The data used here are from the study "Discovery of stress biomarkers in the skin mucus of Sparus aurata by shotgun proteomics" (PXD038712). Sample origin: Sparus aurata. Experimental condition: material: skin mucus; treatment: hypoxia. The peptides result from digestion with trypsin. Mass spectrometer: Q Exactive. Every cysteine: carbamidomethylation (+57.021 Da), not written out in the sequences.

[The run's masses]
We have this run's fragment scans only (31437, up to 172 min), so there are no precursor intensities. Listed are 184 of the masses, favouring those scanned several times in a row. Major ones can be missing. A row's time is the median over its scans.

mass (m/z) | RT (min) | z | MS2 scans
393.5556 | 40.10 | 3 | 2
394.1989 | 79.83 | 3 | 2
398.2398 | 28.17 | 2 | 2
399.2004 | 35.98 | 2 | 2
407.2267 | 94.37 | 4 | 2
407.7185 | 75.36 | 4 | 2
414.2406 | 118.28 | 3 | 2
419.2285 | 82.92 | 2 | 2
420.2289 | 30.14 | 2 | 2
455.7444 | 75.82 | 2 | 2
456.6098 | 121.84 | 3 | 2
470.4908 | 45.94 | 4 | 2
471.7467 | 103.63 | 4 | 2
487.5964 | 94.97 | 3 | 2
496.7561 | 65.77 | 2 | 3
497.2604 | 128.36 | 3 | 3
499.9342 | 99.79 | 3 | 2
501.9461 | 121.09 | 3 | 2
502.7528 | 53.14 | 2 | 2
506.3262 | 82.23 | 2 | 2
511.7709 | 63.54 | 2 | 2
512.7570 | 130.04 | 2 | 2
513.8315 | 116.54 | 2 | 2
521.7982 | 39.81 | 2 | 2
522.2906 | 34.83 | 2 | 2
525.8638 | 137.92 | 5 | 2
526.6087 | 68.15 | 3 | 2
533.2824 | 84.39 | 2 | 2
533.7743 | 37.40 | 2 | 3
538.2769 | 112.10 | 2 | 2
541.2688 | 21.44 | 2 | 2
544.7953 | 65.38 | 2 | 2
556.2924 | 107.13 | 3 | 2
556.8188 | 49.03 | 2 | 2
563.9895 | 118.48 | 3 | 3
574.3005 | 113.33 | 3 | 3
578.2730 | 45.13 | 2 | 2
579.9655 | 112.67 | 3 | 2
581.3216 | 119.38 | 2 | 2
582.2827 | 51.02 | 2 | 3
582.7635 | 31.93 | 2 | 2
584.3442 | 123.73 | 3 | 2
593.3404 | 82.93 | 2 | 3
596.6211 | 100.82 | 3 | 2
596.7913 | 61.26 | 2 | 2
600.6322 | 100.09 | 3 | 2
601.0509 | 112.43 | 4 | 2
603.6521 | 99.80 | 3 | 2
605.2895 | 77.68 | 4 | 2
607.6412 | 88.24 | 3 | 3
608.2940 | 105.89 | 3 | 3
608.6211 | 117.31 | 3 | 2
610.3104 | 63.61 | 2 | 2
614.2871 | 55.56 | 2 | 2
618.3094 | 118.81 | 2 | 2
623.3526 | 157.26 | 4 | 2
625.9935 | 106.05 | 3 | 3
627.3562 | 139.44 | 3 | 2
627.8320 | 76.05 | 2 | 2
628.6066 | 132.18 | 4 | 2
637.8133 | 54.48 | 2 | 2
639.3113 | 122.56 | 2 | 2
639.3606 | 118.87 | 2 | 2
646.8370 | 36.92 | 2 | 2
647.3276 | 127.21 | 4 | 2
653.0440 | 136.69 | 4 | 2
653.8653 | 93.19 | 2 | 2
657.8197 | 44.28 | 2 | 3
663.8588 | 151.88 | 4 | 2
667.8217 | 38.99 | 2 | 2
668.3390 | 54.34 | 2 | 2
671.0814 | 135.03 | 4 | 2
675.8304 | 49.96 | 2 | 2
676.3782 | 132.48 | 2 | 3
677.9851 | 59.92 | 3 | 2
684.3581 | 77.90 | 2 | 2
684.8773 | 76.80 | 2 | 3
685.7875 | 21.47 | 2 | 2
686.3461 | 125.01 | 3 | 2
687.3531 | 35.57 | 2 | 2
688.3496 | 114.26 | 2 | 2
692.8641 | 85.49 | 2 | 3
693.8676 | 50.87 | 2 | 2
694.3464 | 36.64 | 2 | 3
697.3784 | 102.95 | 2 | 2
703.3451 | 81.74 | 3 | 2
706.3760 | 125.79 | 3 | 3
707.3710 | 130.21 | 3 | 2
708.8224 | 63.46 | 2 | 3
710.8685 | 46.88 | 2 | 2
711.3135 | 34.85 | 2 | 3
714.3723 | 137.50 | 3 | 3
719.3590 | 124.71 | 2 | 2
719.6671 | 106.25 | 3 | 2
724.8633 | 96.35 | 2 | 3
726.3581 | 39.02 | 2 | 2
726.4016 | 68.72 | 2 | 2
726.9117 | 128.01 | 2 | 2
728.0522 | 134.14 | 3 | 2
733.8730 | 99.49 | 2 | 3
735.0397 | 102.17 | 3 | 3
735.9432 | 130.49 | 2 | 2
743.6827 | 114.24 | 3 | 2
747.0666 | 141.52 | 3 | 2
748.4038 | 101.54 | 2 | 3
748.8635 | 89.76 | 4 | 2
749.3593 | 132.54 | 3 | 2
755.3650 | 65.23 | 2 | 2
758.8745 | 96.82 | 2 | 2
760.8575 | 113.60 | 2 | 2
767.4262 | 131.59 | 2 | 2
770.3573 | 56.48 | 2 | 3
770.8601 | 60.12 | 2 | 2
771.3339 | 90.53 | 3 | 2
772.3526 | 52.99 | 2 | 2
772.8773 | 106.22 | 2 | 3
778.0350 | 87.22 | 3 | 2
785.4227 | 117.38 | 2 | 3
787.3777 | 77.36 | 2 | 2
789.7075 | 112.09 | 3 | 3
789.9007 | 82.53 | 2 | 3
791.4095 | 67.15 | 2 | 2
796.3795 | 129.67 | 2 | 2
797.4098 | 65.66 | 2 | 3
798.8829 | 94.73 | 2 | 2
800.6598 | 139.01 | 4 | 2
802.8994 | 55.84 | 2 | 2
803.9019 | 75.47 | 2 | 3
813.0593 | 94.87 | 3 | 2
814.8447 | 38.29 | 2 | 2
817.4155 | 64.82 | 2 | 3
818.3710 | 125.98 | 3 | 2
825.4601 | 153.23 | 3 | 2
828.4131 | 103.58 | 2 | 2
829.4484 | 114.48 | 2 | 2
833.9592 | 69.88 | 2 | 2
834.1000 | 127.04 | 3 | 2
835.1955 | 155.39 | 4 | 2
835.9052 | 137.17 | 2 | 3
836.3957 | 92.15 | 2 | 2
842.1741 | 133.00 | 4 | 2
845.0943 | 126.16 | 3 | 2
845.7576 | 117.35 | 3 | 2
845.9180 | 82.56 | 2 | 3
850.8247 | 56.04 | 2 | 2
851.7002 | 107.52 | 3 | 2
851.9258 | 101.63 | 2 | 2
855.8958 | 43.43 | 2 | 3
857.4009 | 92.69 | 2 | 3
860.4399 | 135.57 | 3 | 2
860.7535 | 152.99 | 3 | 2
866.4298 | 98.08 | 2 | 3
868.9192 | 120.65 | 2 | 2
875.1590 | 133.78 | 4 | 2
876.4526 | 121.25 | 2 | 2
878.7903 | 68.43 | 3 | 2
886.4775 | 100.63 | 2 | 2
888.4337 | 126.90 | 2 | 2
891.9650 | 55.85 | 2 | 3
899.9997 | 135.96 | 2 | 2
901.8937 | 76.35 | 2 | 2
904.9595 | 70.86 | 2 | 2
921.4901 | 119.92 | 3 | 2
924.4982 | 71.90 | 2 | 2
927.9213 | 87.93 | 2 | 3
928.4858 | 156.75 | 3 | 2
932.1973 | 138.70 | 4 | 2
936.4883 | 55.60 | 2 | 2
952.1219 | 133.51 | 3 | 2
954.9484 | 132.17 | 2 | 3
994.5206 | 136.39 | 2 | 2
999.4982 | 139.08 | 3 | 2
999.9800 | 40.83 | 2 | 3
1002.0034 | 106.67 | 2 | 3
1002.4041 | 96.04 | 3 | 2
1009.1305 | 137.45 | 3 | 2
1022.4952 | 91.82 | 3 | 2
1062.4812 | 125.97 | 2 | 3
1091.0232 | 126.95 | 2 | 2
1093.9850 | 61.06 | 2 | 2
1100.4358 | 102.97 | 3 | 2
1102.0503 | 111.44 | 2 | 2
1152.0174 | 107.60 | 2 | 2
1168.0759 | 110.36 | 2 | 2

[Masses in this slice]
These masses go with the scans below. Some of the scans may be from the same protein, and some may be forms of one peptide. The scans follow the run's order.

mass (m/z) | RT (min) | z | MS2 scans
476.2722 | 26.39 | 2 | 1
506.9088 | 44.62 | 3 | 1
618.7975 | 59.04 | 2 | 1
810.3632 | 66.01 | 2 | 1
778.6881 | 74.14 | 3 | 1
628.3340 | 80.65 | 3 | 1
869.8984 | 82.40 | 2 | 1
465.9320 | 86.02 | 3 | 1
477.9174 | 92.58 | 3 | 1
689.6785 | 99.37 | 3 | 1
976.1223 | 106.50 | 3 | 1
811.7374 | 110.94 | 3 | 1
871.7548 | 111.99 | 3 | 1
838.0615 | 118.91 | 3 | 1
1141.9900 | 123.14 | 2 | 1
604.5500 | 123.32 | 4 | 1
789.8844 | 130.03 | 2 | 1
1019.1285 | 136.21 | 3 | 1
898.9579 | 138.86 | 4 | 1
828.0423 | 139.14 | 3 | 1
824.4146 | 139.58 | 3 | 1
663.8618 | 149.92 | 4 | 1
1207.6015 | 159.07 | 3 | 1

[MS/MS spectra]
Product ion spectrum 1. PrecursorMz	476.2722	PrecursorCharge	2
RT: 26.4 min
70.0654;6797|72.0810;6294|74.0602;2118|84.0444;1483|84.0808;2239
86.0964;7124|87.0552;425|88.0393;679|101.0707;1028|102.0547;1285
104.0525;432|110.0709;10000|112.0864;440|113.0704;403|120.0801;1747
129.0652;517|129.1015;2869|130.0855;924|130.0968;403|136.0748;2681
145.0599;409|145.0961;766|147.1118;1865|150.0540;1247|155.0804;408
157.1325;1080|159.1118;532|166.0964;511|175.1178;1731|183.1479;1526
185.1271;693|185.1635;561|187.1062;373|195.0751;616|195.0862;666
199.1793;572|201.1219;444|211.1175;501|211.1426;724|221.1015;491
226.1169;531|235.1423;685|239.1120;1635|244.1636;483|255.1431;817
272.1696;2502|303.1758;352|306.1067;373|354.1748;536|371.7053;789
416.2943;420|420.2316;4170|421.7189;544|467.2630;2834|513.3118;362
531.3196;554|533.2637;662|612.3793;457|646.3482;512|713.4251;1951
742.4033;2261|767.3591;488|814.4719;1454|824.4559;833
Explained peaks: y1 +R 175.1178, y2 +P 272.1696, y4 +QL 513.3118, y5 +V 612.3793, y6 +T 713.4251, y7 +T 814.4719, b2 +HT 239.1120, y2-NH3 255.1431, b2-H2O 221.1015, a2 211.1175, parent-H2O++ 467.2630, LP-CO internal 183.1479, TV internal 201.1219, LP internal 211.1426, imm. P 70.0654, imm. V 72.0810, imm. T 74.0602, imm. Q-NH3 84.0444, imm. L/I 86.0964, imm. Q 101.0707, imm. H 110.0709, imm. R-NH3 112.0864
Top candidate: HTTVQLPR - firm, 99%
Source protein: Polypyrimidine tract-binding protein 1 (PTBP1, A0A671YY51)

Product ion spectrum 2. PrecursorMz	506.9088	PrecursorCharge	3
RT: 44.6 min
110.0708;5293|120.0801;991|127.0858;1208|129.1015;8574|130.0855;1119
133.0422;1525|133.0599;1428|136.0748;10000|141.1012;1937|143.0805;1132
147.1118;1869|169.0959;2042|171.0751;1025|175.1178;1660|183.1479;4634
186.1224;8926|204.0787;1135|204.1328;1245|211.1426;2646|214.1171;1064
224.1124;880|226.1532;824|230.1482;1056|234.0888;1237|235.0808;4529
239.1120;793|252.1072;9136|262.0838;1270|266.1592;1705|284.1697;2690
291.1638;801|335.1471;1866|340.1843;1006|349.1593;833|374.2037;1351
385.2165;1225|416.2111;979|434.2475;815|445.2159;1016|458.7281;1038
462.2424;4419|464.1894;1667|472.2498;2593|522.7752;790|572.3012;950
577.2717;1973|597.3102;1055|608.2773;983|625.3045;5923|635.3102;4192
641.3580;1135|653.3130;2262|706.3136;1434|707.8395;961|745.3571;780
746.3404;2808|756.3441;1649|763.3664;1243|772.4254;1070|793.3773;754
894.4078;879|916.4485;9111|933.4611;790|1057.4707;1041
Explained peaks: y1 +K 147.1118, y2 +H 284.1697, y3 +T 385.2165, y4 +S 472.2498, y5 +Y 635.3102, y6 +Q 763.3664, y7 +M 894.4078, y8 +Y 1057.4707, b2 +NH 252.1072, b3 +P 349.1593, b4 +I 462.2424, b5 +Y 625.3045, b6 +M 756.3441, y1-H2O 129.1015, y1-NH3 130.0855, y2-H2O 266.1592, y6-H2O 745.3571, y6-NH3 746.3404, y9-NH3++ 577.2717, b2-NH3 235.0808, b4-NH3 445.2159, b5-NH3 608.2773, a2 224.1124, a4 434.2475, a5 597.3102, PI-CO internal 183.1479, PI internal 211.1426, TH internal 239.1120, PIY internal 374.2037, imm. H 110.0708, imm. Y 136.0748
Top candidate: NHPIYMQYSTHK - firm, 99%
Source protein: Polypyrimidine tract-binding protein 1 (PTBP1, A0A671YY51)

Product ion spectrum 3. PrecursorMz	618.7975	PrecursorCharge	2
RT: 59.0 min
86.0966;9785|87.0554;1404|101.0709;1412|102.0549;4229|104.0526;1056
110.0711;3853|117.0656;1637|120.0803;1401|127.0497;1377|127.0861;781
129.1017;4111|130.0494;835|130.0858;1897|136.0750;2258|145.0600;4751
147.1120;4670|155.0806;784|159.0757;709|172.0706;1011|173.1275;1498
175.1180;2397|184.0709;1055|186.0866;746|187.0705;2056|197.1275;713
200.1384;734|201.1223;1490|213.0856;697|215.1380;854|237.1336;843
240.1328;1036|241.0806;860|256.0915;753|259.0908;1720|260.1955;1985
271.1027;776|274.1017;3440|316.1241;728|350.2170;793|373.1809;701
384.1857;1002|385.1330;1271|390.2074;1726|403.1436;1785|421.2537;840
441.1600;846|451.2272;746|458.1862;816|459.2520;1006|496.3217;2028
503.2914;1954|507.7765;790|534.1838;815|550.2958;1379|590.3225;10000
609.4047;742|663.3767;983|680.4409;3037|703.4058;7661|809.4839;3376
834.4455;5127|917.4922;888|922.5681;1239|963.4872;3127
Explained peaks: y1 +R 175.1180, y3 +NT 390.2074, y4 +I 503.2914, y5 +S 590.3225, y6 +L 703.4058, y7 +M 834.4455, y8 +E 963.4872, b2 +SG 145.0600, b3 +E 274.1017, b4 +E 403.1436, b5 +M 534.1838, y3-NH3 373.1809, b2-H2O 127.0497, b3-H2O 256.0915, b4-H2O 385.1330, a2 117.0656, GE-CO internal 159.0757, LS-CO internal 173.1275, GE internal 187.0705, LS internal 201.1223, EE-H2O internal 241.0806, EE internal 259.0908, imm. L/I 86.0966, imm. N 87.0554, imm. E 102.0549, imm. M 104.0526
Top candidate: SGEEMLSINTR - firm, 99%
Source protein: N-acylneuraminate cytidylyltransferase (CMAS, A0A671VEP5)
Probably mixed in: GSGNLEAIHVIK, 2+, precursor 619.35. Ions: y1 147.1120, y2 260.1955, b4 316.1241, y4 496.3217, y5 609.4047, y6 680.4409, y7 809.4839, y8 922.5681

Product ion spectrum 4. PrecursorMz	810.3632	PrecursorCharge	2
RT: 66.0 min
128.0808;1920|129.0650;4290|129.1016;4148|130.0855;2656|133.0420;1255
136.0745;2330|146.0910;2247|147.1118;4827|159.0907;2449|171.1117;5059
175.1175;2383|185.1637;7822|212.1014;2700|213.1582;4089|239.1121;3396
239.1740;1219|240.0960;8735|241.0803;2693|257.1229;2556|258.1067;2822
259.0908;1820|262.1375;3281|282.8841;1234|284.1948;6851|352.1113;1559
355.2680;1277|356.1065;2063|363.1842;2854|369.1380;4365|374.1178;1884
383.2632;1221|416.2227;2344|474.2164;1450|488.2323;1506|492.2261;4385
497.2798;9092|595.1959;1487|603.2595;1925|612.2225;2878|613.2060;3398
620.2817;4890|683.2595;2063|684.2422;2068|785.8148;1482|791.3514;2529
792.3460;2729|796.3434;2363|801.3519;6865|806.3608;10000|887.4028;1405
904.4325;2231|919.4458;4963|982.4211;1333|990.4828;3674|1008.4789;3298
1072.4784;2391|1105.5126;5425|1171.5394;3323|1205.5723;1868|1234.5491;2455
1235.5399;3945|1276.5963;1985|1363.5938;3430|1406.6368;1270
Explained peaks: y1 +K 147.1118, y2 +D 262.1375, y3 +T 363.1842, y4 +E 492.2261, y5 +Q 620.2817, y6 +W 806.3608, y7 +L 919.4458, y8 +A 990.4828, y9 +D 1105.5126, y10 +E 1234.5491, y11 +E 1363.5938, b2 +QQ 257.1229, y1-H2O 129.1016, y1-NH3 130.0855, y4-H2O 474.2164, y5-NH3 603.2595, b2-H2O 239.1121, b2-NH3 240.0960, b3-NH3 369.1380, b5-H2O 612.2225, b5-NH3 613.2060, b6-H2O 683.2595, b6-NH3 684.2422, b7-H2O 796.3434, b8-H2O 982.4211, parent-H2O++ 801.3519, EE-H2O internal 241.0803, QE internal 258.1067, EE internal 259.0908, EED-H2O internal 356.1065, EED internal 374.1178, imm. W 159.0907
Top candidate: QQEEDALWQETDK - firm, 99%
Source protein: Coiled-coil domain containing 124 (CCDC124, A0A671UEC0)
Probably mixed in: VALVYGQM[Oxidation]NEPPGAR, 2+, precursor 809.40. Ions: b2 171.1117, y1 175.1175, b3 284.1948, b4 383.2632, y5 497.2798, y8 887.4028, y10 1072.4784, y11 1235.5399

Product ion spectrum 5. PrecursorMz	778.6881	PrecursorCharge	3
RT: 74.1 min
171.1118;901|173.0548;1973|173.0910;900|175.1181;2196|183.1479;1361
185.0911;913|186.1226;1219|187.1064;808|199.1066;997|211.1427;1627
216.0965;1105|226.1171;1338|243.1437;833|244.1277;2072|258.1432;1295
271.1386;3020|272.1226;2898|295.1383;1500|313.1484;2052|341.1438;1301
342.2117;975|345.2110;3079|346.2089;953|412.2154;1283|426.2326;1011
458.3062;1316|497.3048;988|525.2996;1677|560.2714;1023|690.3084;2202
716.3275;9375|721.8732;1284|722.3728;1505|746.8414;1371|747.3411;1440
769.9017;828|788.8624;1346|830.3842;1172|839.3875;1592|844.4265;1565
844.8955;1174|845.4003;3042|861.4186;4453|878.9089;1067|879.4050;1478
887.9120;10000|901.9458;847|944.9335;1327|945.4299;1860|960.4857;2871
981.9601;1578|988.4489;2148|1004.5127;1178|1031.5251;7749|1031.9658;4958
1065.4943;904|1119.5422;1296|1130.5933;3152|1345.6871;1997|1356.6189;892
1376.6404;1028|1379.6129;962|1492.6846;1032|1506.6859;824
Explained peaks: y3 +AQK 346.2089, y8 1004.5127, y9 +D 1119.5422, y9++ 560.2714, y11 +EQ 1376.6404, y13++ +AE 788.8624, y14++ +T 839.3875, y15++ +P 887.9120, y16++ +N 944.9335, y17++ +S 988.4489, y18++ +S 1031.9658, b2 +DG 173.0548, b3 +V 272.1226, y2-NH3 258.1432, y14-H2O++ 830.3842, y15-H2O++ 878.9089, y15-NH3++ 879.4050, b4-H2O 341.1438, a3 244.1277, NPT-H2O internal 295.1383, NPT internal 313.1484, y16++ isotope 945.4299
Top candidate: DGVSSNPTAEEQDLMREEAQK - firm, 99%
Source protein: C-Jun-amino-terminal kinase-interacting protein 4 (SPAG9, A0A671VZD7)

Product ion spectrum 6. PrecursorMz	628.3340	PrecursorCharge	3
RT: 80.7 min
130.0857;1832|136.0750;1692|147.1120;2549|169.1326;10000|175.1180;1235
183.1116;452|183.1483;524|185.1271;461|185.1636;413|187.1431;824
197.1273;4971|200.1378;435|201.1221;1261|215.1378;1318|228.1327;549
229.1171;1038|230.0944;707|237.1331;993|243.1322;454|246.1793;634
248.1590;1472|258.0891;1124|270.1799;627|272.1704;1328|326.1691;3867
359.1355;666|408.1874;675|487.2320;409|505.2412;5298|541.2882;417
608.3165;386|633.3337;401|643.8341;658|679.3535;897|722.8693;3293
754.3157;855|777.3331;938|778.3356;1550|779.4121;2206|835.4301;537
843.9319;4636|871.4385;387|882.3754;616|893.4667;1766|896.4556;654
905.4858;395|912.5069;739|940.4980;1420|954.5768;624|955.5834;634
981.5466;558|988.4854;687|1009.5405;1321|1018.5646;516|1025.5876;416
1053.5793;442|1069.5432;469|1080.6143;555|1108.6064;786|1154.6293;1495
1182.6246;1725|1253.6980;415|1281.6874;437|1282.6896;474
Explained peaks: y1 +K 147.1120, y2 +T 248.1590, y3 +C 408.1874, y4 +P 505.2412, y8 988.4854, y10++ +AR 608.3165, y11++ +A 643.8341, y12++ +A 679.3535, y13++ +S 722.8693, y14++ +I 779.4121, y15++ +E 843.9319, y16++ +V 893.4667, b2 +PV 197.1273, b3 +E 326.1691, b12++ 633.3337, y1-NH3 130.0857, y4-H2O 487.2320, a2 169.1326, IS-H2O internal 183.1116, IS internal 201.1221, EI-CO internal 215.1378, VE internal 229.1171, PC-CO internal 230.0944, EI internal 243.1322, PC internal 258.0891, PCT internal 359.1355
Top candidate: PVEISAAARPICIPCTK - firm, 99%
Source protein: C3/C5 convertase (LOC115594248, A0A671VFB9)

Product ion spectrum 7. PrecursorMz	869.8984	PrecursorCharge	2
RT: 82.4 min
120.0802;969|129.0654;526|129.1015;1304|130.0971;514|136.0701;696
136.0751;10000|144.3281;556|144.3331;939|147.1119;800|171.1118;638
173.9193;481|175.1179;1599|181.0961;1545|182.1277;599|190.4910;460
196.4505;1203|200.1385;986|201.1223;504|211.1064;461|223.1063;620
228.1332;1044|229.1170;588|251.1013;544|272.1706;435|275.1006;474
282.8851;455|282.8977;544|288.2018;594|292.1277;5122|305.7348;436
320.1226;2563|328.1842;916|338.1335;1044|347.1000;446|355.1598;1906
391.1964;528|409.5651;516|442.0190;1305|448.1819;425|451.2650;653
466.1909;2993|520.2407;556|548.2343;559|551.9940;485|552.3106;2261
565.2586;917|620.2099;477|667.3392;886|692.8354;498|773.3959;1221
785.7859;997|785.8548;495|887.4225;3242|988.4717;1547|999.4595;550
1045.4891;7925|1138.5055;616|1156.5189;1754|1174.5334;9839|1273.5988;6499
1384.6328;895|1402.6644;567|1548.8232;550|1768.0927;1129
Explained peaks: y1 +R 175.1179, y2 +L 288.2018, y3 +Y 451.2650, y4 +T 552.3106, y5 +D 667.3392, y7 +GY 887.4225, y8 +T 988.4717, y9 +G 1045.4891, y10 +E 1174.5334, y11 +V 1273.5988, b3 +SSY 338.1335, b4 +Q 466.1909, b5 +V 565.2586, y10-H2O 1156.5189, y12-NH3 1384.6328, b3-H2O 320.1226, b4-H2O 448.1819, b5-NH3 548.2343, QV-CO internal 200.1385, VE-CO internal 201.1223, VE-H2O internal 211.1064, SY-CO internal 223.1063, QV internal 228.1332, VE internal 229.1170, SY internal 251.1013, YQ internal 292.1277, YQV internal 391.1964, YQVE internal 520.2407, imm. Y 136.0751
Top candidate: SSYQVEGTGYDTYLR - firm, 99%
Source protein: FHF complex subunit HOOK interacting protein 2 (FHIP2A, A0A671WT09)

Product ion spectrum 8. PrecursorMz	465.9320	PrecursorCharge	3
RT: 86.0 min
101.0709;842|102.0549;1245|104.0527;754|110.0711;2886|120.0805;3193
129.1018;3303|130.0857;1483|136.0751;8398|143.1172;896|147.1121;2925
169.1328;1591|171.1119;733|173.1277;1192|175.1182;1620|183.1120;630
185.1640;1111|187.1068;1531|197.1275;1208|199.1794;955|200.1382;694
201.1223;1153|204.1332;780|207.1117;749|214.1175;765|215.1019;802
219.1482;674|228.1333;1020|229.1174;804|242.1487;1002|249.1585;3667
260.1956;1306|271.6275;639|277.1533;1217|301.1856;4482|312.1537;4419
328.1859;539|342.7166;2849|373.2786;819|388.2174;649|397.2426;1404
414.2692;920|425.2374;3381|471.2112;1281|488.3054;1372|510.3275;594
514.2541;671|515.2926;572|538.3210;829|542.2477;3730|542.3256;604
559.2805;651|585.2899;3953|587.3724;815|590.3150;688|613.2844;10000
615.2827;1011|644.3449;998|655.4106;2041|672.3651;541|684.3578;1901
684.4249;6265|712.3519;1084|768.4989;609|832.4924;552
Explained peaks: y1 +K 147.1121, y2 +L 260.1956, y3 +L 373.2786, y4 +D 488.3054, y5 +V 587.3724, y6 +P 684.4249, y6++ 342.7166, b4 471.2112, b5 +A 542.2477, b5++ 271.6275, b6 +A 613.2844, b7 +V 712.3519, y1-H2O 129.1018, y1-NH3 130.0857, a5 514.2541, a6 585.2899, a7 684.3578, AAV internal 242.1487, PVD internal 312.1537, VDL internal 328.1859, PVDL internal 425.2374, PVDLL internal 538.3210
Top candidate: RCPGAAVPVDLLK - firm, 99%
Source protein: Family with sequence similarity 120 member C (FAM120C, A0A671VDP7)
Probably mixed in: YLLQLPGK, 2+, precursor 466.28. Ions: y2 204.1332, b2 277.1533, y3 301.1856, y4 414.2692, y5 542.3256, y6 655.4106, y7 768.4989

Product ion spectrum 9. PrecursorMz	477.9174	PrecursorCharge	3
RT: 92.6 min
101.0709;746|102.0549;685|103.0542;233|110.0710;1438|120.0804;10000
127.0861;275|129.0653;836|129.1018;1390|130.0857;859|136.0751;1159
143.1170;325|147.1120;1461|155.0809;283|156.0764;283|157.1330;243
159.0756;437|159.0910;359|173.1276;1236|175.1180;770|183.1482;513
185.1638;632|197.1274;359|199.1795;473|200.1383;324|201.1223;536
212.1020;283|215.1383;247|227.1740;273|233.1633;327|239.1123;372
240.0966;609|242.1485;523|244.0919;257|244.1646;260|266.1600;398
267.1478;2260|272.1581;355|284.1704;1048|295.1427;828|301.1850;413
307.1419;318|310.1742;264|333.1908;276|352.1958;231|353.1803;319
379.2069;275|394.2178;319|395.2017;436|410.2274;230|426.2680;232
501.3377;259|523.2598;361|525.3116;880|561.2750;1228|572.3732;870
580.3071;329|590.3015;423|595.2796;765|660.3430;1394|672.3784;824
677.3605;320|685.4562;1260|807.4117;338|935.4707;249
Explained peaks: y1 +K 147.1120, y2 +H 284.1704, y4 +LQ 525.3116, y5 +F 672.3784, y6++ +F 410.2274, y1-H2O 129.1018, y1-NH3 130.0857, y2-H2O 266.1600, y3-H2O 394.2178, y3-NH3 395.2017, y8-NH3++ 523.2598, b2-H2O 239.1123, b2-NH3 240.0966, b3-H2O 352.1958, b3-NH3 353.1803, b5-H2O 595.2796, a1 101.0709, QL internal 242.1485, QD internal 244.0919, FF-CO internal 267.1478, FF internal 295.1427, LQH internal 379.2069, imm. H 110.0710, imm. F 120.0804
Top candidate: QQLQDFFLQHK - firm, 99%
Source protein: Serrate, RNA effector molecule (SRRT, A0A671VFC3)
Probably mixed in: TGILALQIK, 2+, precursor 478.81. Ions: b2 159.0756, b3 272.1581, y4 501.3377, y5 572.3732, y6 685.4562

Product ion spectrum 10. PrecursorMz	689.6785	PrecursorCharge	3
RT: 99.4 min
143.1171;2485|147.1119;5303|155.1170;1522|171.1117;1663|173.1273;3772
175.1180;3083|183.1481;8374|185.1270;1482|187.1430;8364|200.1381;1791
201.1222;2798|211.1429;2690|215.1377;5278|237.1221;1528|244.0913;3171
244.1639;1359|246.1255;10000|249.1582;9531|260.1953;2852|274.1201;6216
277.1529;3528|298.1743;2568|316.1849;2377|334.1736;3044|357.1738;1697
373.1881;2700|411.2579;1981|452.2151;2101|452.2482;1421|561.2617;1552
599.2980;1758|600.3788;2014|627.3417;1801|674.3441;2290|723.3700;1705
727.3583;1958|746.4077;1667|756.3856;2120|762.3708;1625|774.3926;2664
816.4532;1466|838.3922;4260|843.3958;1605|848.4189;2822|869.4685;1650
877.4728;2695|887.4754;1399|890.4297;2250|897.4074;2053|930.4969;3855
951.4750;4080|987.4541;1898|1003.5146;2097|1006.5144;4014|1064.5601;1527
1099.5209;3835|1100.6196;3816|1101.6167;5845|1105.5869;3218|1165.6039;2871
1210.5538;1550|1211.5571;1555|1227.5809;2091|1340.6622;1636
Explained peaks: y1 +K 147.1119, y2 +L 260.1953, y5 +THE 627.3417, y6 +E 756.3856, y7 +L 869.4685, y9 +DD 1099.5209, y10 +Q 1227.5809, y11 +L 1340.6622, b2 +PI 211.1429, b6 599.2980, b7 +Q 727.3583, y10-NH3 1210.5538, b5-H2O 452.2482, b9-NH3 951.4750, a2 183.1481, LQD internal 357.1738, y10-NH3 isotope 1211.5571
Top candidate: PITSAEQLQDDLETHELK - firm, 99%
Source protein: BCL2-associated athanogene 6 (BAG6, A0A671W2E7)

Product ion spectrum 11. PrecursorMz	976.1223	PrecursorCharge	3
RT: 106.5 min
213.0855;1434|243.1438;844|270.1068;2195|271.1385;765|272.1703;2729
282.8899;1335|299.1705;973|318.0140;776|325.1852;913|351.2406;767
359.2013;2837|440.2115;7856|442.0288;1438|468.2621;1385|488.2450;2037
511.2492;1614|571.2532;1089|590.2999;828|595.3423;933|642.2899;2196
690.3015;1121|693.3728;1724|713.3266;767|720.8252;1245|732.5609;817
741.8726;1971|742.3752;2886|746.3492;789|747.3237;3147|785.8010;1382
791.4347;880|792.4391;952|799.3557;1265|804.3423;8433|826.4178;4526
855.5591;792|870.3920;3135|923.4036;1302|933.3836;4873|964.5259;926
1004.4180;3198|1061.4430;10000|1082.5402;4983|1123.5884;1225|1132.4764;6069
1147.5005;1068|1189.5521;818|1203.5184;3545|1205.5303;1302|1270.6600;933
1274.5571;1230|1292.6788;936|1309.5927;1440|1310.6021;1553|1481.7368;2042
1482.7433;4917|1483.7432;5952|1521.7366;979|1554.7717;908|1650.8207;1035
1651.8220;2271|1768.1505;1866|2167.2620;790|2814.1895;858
Explained peaks: y2 +PR 272.1703, y3 +S 359.2013, y4 +E 488.2450, y6 +SD 690.3015, y7 +G 747.3237, y8 +G 804.3423, y9 +E 933.3836, y10 +A 1004.4180, y11 +G 1061.4430, y12 +A 1132.4764, y13 +A 1203.5184, y14 +A 1274.5571, b6 595.3423, b9 +GSS 826.4178, b13 1082.5402, b15 +PL 1292.6788, b18 +GGD 1521.7366, PGD internal 270.1068, AAAG internal 271.1385, PLGG internal 325.1852, PGDLG internal 440.2115, PLGGDM internal 571.2532
Top candidate: VLPGDLGSSGGAAPLGGDMAAAGAEGGSDESPR - firm, 99%
Source protein: BCL2-associated athanogene 6 (BAG6, A0A671W2E7)

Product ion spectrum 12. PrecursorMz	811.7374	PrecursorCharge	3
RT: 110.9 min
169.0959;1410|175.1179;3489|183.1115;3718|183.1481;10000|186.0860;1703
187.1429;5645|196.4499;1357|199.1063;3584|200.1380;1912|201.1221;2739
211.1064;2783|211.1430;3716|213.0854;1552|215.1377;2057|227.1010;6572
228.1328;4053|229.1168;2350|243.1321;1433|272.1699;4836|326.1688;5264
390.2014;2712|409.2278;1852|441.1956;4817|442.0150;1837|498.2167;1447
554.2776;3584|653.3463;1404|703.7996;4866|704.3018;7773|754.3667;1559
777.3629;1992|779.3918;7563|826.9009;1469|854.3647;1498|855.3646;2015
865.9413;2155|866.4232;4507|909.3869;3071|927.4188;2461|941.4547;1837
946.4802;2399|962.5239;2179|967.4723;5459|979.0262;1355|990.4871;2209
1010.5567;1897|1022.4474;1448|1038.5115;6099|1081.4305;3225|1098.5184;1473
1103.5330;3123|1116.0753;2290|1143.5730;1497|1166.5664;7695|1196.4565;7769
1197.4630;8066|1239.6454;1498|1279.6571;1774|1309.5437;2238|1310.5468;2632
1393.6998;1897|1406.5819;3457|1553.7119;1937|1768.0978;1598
Explained peaks: y1 +R 175.1179, y2 +P 272.1699, y3 +H 409.2278, y6 +PCL 779.3918, y6++ 390.2014, y7 +S 866.4232, y8 +T 967.4723, y9 +A 1038.5115, y10 +Q 1166.5664, y11 +I 1279.6571, y12 +N 1393.6998, y13 +C 1553.7119, y13++ 777.3629, y14++ +V 826.9009, y17++ +VDI 990.4871, y19++ +PE 1103.5330, b2 +LN 228.1328, b2-NH3 211.1064, a2 200.1380, PEV internal 326.1688, PEVD internal 441.1956, PEVDI internal 554.2776, PEVDIV internal 653.3463
Top candidate: LNPEVDIVCNIQATSPCLHPR - firm, 99%
Source protein: N-acylneuraminate cytidylyltransferase (CMAS, A0A671VEP5)

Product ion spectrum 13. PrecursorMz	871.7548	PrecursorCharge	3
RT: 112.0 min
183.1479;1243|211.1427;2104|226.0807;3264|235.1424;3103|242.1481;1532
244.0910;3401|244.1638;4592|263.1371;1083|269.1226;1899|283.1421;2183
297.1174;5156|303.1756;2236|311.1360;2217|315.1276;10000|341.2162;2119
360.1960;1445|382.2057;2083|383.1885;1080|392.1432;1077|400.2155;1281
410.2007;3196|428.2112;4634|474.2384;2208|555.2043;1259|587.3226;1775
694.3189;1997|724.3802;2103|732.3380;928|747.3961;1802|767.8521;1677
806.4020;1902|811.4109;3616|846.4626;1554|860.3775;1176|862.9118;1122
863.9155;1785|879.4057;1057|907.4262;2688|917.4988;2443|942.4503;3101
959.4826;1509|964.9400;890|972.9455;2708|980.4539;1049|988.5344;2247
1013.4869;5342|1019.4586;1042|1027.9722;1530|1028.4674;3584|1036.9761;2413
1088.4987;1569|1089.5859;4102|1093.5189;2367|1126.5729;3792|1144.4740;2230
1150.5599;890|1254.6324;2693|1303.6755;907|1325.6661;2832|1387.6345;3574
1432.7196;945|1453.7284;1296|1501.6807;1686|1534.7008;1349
Explained peaks: y2 +QR 303.1756, y3 +G 360.1960, y4 +N 474.2384, y5 +L 587.3226, y6 +H 724.3802, y7 +S 811.4109, y8 +M 942.4503, y9 +A 1013.4869, y10 +L 1126.5729, y11 +Q 1254.6324, y12 +A 1325.6661, y13 +Q 1453.7284, y15++ +GT 806.4020, y16++ +D 863.9155, y17++ +S 907.4262, y18++ +M 972.9455, y19++ +Q 1036.9761, y20++ +I 1093.5189, b2 +EN 244.0910, b3 +A 315.1276, b4 +L 428.2112, y19-H2O++ 1027.9722, y19-NH3++ 1028.4674, b2-H2O 226.0807, b3-H2O 297.1174, b4-H2O 410.2007, a4 400.2155, IQ internal 242.1481
Top candidate: ENALIQMSDGTQAQLAMSHLNGQR - firm, 99%
Source protein: Polypyrimidine tract-binding protein 1 (PTBP1, A0A671YY51)

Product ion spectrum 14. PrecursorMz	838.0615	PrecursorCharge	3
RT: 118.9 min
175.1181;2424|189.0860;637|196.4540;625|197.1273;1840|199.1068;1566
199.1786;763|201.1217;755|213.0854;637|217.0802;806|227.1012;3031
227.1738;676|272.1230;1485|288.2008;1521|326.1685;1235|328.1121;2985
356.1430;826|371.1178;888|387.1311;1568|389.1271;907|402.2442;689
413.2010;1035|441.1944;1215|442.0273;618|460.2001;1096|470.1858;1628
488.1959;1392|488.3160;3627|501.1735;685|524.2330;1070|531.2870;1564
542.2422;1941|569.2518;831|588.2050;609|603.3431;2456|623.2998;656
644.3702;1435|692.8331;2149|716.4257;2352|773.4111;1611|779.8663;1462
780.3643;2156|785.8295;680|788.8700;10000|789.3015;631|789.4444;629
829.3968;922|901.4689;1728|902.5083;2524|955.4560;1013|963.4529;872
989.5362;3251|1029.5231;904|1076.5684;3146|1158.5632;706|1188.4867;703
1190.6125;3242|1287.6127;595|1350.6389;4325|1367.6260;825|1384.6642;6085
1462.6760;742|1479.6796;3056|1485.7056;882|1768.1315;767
Explained peaks: y1 +R 175.1181, y2 +I 288.2008, y3 +N 402.2442, y4 +E 531.2870, y5 +L 644.3702, y6 +E 773.4111, y7 +Q 901.4689, y8 +Q 1029.5231, y9 +E 1158.5632, y10 +E 1287.6127, y11 +P 1384.6642, y11++ 692.8331, y12 +T 1485.7056, y16++ 963.4529, b2 +SE 217.0802, b4 +DG 389.1271, b5 +V 488.1959, y11-NH3 1367.6260, b4-H2O 371.1178, b5-H2O 470.1858, b6-H2O 569.2518, a2 189.0860, a5 460.2001, DGV internal 272.1230, PDD internal 328.1121, PEE internal 356.1430, PDDL internal 441.1944, PDDLT internal 542.2422
Top candidate: SEDGVVPDDLTPEEQQELENIR - firm, 99%
Source protein: Cytohesin 1a (CYTH1, A0A671YRR8)
Probably mixed in: VPECNSSWLDTVIR, 2+, precursor 838.41. Ions: b2 197.1273, b3 326.1685, y4 488.3160, y5 603.3431, y6 716.4257, y7 902.5083, y8 989.5362, y9 1076.5684, b10 1188.4867, y10 1190.6125, y11 1350.6389, y12 1479.6796

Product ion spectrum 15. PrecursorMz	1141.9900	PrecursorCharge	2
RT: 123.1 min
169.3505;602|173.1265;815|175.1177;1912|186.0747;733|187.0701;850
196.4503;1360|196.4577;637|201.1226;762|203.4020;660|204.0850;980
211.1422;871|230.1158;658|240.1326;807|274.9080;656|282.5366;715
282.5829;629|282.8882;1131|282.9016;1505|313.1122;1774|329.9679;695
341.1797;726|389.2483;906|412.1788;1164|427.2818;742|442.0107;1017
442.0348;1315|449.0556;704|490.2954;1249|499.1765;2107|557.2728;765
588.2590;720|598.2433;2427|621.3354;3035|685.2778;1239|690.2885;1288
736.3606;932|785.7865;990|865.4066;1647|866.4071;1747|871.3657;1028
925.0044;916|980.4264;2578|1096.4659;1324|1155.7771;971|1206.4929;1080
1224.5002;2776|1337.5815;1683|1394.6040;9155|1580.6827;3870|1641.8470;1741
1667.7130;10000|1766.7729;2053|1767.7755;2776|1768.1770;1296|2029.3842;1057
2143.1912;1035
Explained peaks: y1 +R 175.1177, y3 +LT 389.2483, y4 +T 490.2954, y5 +M 621.3354, y6 +D 736.3606, y7 +E 865.4066, y8 +D 980.4264, y10 +ED 1224.5002, y11 +L 1337.5815, y12 +G 1394.6040, y13 +W 1580.6827, y14 +S 1667.7130, y15 +V 1766.7729, b2 +GE 187.0701, y10-H2O 1206.4929, b6-H2O 499.1765, b7-H2O 598.2433, b8-H2O 685.2778, TV-CO internal 173.1265, TV internal 201.1226, y7 isotope 866.4071, y15 isotope 1767.7755
Top candidate: GEGDGTVSWGLEDDEDMTLTR - firm, 99%
Source protein: Ubiquitin-conjugating enzyme E2 variant 2 (UBE2V2, A0A671UKY6)

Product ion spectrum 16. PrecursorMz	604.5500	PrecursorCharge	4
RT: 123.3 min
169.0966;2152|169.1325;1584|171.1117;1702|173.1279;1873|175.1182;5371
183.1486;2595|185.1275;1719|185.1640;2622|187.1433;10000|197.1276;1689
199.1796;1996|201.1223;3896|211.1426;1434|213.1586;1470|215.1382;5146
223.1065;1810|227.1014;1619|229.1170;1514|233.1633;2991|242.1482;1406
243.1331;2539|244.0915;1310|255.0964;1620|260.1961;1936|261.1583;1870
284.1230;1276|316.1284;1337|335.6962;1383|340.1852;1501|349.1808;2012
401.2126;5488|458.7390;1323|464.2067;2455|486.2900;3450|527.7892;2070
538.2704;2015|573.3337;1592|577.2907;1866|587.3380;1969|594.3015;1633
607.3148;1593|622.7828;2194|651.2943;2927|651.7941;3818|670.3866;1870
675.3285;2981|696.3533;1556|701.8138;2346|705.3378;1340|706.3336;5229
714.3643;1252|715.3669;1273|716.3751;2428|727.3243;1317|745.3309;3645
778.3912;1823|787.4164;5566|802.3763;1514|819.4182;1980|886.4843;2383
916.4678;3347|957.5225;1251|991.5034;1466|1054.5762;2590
Explained peaks: y1 +R 175.1182, y3 +PE 401.2126, y4 +H 538.2704, y5 +H 675.3285, y10++ 622.7828, y11++ +G 651.2943, y12++ +T 701.8138, y13++ +S 745.3309, b2 +TI 215.1382, b7 714.3643, b2-H2O 197.1276, b7-H2O 696.3533, a2 187.1433, GPE internal 284.1230, y11++ isotope 651.7941
Top candidate: TIEDAIAVLSTGPEDLDHHPER - good, 90%
Source protein: Coiled-coil domain containing 124 (CCDC124, A0A671UEC0)
Probably mixed in: ELLNTYYPIEIDSSR, 3+, precursor 604.97. Ions: b2 243.1331, y3 349.1808, y4 464.2067, y5 577.2907, y6 706.3336, y7 819.4182, y8 916.4678

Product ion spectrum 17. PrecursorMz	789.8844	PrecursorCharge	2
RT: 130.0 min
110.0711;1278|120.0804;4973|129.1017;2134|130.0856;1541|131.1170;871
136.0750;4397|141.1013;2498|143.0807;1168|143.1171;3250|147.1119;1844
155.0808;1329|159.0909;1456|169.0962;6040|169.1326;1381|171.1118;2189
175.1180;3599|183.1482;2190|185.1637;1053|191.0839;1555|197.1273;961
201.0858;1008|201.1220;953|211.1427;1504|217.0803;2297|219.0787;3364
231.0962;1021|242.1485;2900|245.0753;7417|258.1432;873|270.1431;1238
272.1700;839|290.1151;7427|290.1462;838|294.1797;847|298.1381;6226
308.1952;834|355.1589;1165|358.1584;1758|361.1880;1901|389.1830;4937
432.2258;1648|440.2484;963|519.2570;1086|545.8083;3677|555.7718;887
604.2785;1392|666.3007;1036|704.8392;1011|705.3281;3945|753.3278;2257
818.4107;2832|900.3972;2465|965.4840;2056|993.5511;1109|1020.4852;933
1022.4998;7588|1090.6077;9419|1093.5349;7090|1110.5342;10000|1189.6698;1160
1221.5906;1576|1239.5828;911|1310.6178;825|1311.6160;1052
Explained peaks: y1 +R 175.1180, y2 +D 290.1462, y5 +AGW 604.2785, y6 +T 705.3281, y7 +I 818.4107, y8 +F 965.4840, y9 +G 1022.4998, y10 +A 1093.5349, y11 +Q 1221.5906, b2 +DE 245.0753, b3 +L 358.1584, a2 217.0803, imm. F 120.0804, imm. W 159.0909
Top candidate: DELQAGFITAGWDR - firm, 99%
Source protein: proteasome endopeptidase complex (psmb12, A0A671XGN4)

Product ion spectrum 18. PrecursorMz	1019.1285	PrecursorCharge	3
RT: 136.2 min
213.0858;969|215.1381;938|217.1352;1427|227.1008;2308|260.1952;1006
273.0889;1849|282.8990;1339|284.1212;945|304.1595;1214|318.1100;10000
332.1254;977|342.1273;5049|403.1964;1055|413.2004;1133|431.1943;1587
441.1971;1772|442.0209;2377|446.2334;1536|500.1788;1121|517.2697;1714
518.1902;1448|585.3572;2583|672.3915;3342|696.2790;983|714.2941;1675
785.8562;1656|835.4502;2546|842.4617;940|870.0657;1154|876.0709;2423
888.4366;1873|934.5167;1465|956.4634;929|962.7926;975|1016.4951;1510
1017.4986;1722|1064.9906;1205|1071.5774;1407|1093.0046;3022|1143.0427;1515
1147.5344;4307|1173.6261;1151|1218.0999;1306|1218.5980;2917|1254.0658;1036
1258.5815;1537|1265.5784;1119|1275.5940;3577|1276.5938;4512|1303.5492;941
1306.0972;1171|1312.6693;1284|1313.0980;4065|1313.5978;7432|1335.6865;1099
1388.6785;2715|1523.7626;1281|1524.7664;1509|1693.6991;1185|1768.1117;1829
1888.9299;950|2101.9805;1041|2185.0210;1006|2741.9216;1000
Explained peaks: y2 +LK 260.1952, y5 +PDL 585.3572, y6 +S 672.3915, y7 +Y 835.4502, y8 +V 934.5167, y9 +H 1071.5774, y11 +YT 1335.6865, y13 +TS 1523.7626, y16++ +DCL 956.4634, y19++ +GTD 1093.0046, y23++ 1313.0980, b3 +GEM 318.1100, b4 +L 431.1943, a4 403.1964, PED internal 342.1273, SPDL internal 413.2004, PEDV internal 441.1971, y23++ isotope 1313.5978, y13 isotope 1524.7664
Top candidate: GEMLPEDVGTDDCLTSYTHVYSPDLLK - good, 90%
Source protein: Peroxisomal 2,4-dienoyl-CoA reductase [(3E)-enoyl-CoA-producing] (DECR2, A0A671WMU6)

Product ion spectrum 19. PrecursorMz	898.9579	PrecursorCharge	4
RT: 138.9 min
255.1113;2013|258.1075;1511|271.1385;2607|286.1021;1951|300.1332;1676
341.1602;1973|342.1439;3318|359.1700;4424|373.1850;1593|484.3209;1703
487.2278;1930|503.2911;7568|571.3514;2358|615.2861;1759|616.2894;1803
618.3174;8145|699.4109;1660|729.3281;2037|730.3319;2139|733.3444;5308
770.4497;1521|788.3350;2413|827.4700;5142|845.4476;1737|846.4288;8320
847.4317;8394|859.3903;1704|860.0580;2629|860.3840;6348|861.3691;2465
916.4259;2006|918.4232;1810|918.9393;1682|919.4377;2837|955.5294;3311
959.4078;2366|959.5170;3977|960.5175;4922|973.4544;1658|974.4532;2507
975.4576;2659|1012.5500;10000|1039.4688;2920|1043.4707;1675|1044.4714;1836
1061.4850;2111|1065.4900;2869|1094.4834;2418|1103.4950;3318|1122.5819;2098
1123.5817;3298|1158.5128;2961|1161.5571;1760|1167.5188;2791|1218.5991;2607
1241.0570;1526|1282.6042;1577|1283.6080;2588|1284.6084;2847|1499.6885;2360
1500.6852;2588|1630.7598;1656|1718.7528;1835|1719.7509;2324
Explained peaks: y4 484.3209, y5 +S 571.3514, y6 +Q 699.4109, y7 +A 770.4497, y8 +G 827.4700, y10 +GA 955.5294, y11 +G 1012.5500, b3 +AQA 271.1385, b20++ 918.9393, b28-NH3++ 1282.6042, b20++ isotope 919.4377
Top candidate: AQAALQAVNALHGGGMGSMAISADASSIGGAGAQSPVLR - tentative, 60%; or anything else - tentative, 40%
Source protein: Polypyrimidine tract-binding protein 1 (PTBP1, A0A671YY51), if the peptide is right

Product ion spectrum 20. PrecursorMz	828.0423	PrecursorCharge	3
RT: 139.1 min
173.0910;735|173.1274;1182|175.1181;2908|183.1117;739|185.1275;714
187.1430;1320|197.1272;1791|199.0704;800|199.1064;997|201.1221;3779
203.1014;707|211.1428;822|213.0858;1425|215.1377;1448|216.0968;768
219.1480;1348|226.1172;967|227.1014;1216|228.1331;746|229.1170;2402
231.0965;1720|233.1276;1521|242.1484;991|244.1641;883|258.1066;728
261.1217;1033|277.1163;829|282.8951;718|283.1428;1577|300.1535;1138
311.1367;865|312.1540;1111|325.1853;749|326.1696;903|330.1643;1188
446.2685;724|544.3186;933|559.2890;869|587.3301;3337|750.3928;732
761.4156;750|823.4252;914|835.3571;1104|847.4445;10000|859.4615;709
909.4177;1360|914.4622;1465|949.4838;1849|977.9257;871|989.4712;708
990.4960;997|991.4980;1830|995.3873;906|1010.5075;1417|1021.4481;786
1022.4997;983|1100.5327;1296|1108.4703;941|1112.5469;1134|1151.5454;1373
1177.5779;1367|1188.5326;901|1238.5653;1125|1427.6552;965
Explained peaks: y1 +R 175.1181, y5 587.3301, y6 +Y 750.3928, y7 +P 847.4445, y8 +Y 1010.5075, b3 +AGS 216.0968, b6 +MLV 559.2890
Top candidate: AGSMLVYNCPESYYPYPAMIR - good, 90%
Source protein: C3/C5 convertase (LOC115594248, A0A671VFB9)

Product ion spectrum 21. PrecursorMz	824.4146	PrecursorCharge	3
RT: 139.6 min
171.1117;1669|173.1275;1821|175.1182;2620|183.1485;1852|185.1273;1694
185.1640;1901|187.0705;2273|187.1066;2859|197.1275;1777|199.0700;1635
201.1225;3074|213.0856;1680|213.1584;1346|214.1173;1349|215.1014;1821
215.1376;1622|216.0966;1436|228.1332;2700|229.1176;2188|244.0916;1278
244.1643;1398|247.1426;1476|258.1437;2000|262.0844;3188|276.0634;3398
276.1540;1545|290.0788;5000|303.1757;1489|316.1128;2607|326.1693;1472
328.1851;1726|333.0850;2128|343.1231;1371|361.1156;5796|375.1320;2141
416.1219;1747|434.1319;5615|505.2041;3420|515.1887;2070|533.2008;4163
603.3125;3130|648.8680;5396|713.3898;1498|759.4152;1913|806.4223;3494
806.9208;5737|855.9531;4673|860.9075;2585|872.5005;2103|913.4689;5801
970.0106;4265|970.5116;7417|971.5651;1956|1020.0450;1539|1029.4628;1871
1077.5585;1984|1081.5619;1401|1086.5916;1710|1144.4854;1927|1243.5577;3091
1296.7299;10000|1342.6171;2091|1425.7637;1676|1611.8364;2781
Explained peaks: y2 +EK 276.1540, y5 +PMV 603.3125, y6 +R 759.4152, y7 +L 872.5005, y8 +V 971.5651, y9 +D 1086.5916, y11 +PL 1296.7299, y11++ 648.8680, y12 +E 1425.7637, y12++ 713.3898, y14 +GE 1611.8364, y14++ 806.4223, y15++ +V 855.9531, y16++ +D 913.4689, y17++ +I 970.0106, b4 434.1319, b5 +V 533.2008, y2-H2O 258.1437, b4-H2O 416.1219, b5-H2O 515.1887, a5 505.2041, GEE internal 316.1128, PLD internal 326.1693, DVI internal 328.1851, GCD internal 333.0850, CDV internal 375.1320, y14++ isotope 806.9208, y17++ isotope 970.5116
Top candidate: TGCDVIDVGEEPLDVLRPMVEK - good, 90%
Source protein: N-acylneuraminate cytidylyltransferase (CMAS, A0A671VEP5)

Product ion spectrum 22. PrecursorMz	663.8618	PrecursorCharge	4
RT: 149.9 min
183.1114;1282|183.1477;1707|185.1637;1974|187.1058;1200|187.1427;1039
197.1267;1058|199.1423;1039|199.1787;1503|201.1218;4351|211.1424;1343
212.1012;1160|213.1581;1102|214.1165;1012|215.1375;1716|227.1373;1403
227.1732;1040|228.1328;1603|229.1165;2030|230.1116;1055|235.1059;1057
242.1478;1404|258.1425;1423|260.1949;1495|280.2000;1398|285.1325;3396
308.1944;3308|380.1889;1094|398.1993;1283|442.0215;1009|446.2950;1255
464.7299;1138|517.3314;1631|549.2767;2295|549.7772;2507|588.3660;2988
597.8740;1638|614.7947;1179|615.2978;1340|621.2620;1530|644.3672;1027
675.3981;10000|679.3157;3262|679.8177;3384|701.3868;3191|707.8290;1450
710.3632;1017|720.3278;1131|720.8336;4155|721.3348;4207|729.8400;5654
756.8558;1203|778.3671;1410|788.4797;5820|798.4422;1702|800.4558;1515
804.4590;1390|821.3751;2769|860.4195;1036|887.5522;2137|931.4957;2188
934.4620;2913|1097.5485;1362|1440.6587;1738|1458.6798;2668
Explained peaks: y2 +LK 260.1949, y4 +SV 446.2950, y5 +A 517.3314, y6 +A 588.3660, y7 +S 675.3981, y8 +I 788.4797, y9 +V 887.5522, y12++ +PPL 597.8740, b2 +FH 285.1325, b9 1097.5485, b9++ 549.2767, b10++ +M 614.7947, b11++ +E 679.3157, b12 +T 1458.6798, b12++ 729.8400, b13++ +P 778.3671, y4-NH3++ 215.1375, b12-H2O 1440.6587, b12-H2O++ 720.8336, b12-NH3++ 721.3348, LS-H2O internal 183.1114, PL-CO internal 183.1477, LV-CO internal 185.1637, SV internal 187.1058, LS internal 201.1218, PL internal 211.1424, SAA-H2O internal 212.1012, LV internal 213.1581, SAA internal 230.1116, SF internal 235.1059, IQ internal 242.1478, ASV internal 258.1425, PPL internal 308.1944, b9++ isotope 549.7772, b10++ isotope 615.2978, b11++ isotope 679.8177
Top candidate: FHLSFHSIQMETPPLVISAASVLK - firm, 99%
Source protein: proteasome endopeptidase complex (psmb12, A0A671XGN4)

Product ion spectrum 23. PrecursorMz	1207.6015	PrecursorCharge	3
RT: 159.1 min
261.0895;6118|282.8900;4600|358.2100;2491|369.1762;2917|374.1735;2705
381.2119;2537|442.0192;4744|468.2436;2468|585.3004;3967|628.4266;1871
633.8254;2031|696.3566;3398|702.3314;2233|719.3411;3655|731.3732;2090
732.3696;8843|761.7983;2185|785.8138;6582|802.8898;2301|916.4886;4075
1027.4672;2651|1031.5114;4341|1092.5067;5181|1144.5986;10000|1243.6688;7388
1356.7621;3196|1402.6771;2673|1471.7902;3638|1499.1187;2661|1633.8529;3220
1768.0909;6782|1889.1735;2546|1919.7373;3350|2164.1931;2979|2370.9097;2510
Explained peaks: y3 +SFK 381.2119, y5 +GF 585.3004, y6 +F 732.3696, y8 +AI 916.4886, y9 +D 1031.5114, y10 +I 1144.5986, y11 +V 1243.6688, y12 +L 1356.7621, y14 +YN 1633.8529, b2 +ME 261.0895, b3 +I 374.1735, b6 +PFL 731.3732, b9 +TEM 1092.5067, IPF internal 358.2100, PEAA internal 369.1762, PEAAV internal 468.2436, PFLTEM internal 719.3411
Top candidate: MEIPFLTEMPEAAVIDEAYNLVIDAIFGFSFK - good, 90%
Source protein: NAD(P)H-hydrate epimerase (NAXE, A0A671Z005)

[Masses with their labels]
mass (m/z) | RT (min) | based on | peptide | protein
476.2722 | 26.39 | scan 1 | HTTVQLPR | PTBP1
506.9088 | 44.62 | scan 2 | NHPIYMQYSTHK | PTBP1
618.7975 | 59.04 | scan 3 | SGEEMLSINTR | CMAS
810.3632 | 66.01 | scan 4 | QQEEDALWQETDK | CCDC124
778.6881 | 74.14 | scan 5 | DGVSSNPTAEEQDLMREEAQK | SPAG9
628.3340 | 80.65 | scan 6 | PVEISAAARPICIPCTK | C3/C5 convertase (A0A671VFB9)
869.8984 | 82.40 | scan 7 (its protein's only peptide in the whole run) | SSYQVEGTGYDTYLR | FHIP2A (rests on one peptide)
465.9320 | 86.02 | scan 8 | RCPGAAVPVDLLK | FAM120C
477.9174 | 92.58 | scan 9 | QQLQDFFLQHK | SRRT
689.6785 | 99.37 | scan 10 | PITSAEQLQDDLETHELK | BAG6
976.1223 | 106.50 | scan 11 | VLPGDLGSSGGAAPLGGDMAAAGAEGGSDESPR | BAG6
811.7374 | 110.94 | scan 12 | LNPEVDIVCNIQATSPCLHPR | CMAS
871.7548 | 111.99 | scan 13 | ENALIQMSDGTQAQLAMSHLNGQR | PTBP1
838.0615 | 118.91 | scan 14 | SEDGVVPDDLTPEEQQELENIR | CYTH1
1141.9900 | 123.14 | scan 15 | GEGDGTVSWGLEDDEDMTLTR | UBE2V2
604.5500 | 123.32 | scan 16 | TIEDAIAVLSTGPEDLDHHPER | CCDC124
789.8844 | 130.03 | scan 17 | DELQAGFITAGWDR | psmb12
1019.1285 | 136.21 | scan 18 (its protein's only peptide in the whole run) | GEMLPEDVGTDDCLTSYTHVYSPDLLK | DECR2 (rests on one peptide)
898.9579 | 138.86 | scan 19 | AQAALQAVNALHGGGMGSMAISADASSIGGAGAQSPVLR (uncertain) | PTBP1, if the peptide is right
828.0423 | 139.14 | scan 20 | AGSMLVYNCPESYYPYPAMIR | C3/C5 convertase (A0A671VFB9)
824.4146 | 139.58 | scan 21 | TGCDVIDVGEEPLDVLRPMVEK | CMAS
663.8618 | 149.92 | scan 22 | FHLSFHSIQMETPPLVISAASVLK | psmb12
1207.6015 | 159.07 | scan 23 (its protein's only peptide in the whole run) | MEIPFLTEMPEAAVIDEAYNLVIDAIFGFSFK | NAXE (rests on one peptide)

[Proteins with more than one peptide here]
- Scans 1, 2 and 13: 3 peptides of Polypyrimidine tract-binding protein 1 (PTBP1, A0A671YY51). These scans cover residues 136-147, 419-442 and 455-462 of its 575 residues. Scan 19 may belong here too.
- Scans 3, 12 and 21: 3 peptides of N-acylneuraminate cytidylyltransferase (CMAS, A0A671VEP5). These scans cover residues 128-148, 293-303 and 340-361 of its 442 residues.
- Scans 4 and 16: 2 peptides of Coiled-coil domain containing 124 (CCDC124, A0A671UEC0). These scans cover residues 32-44 and 146-167 of its 222 residues.
- Scans 6 and 20: 2 peptides of C3/C5 convertase (LOC115594248, A0A671VFB9). These scans cover residues 47-67 and 571-587 of its 756 residues.
- Scans 10 and 11: 2 peptides of BCL2-associated athanogene 6 (BAG6, A0A671W2E7). These scans cover residues 1066-1098 and 1171-1188 of its 1225 residues.
- Scans 17 and 22: 2 peptides of proteasome endopeptidase complex (psmb12, A0A671XGN4). These scans cover residues 78-101 and 109-122 of its 217 residues.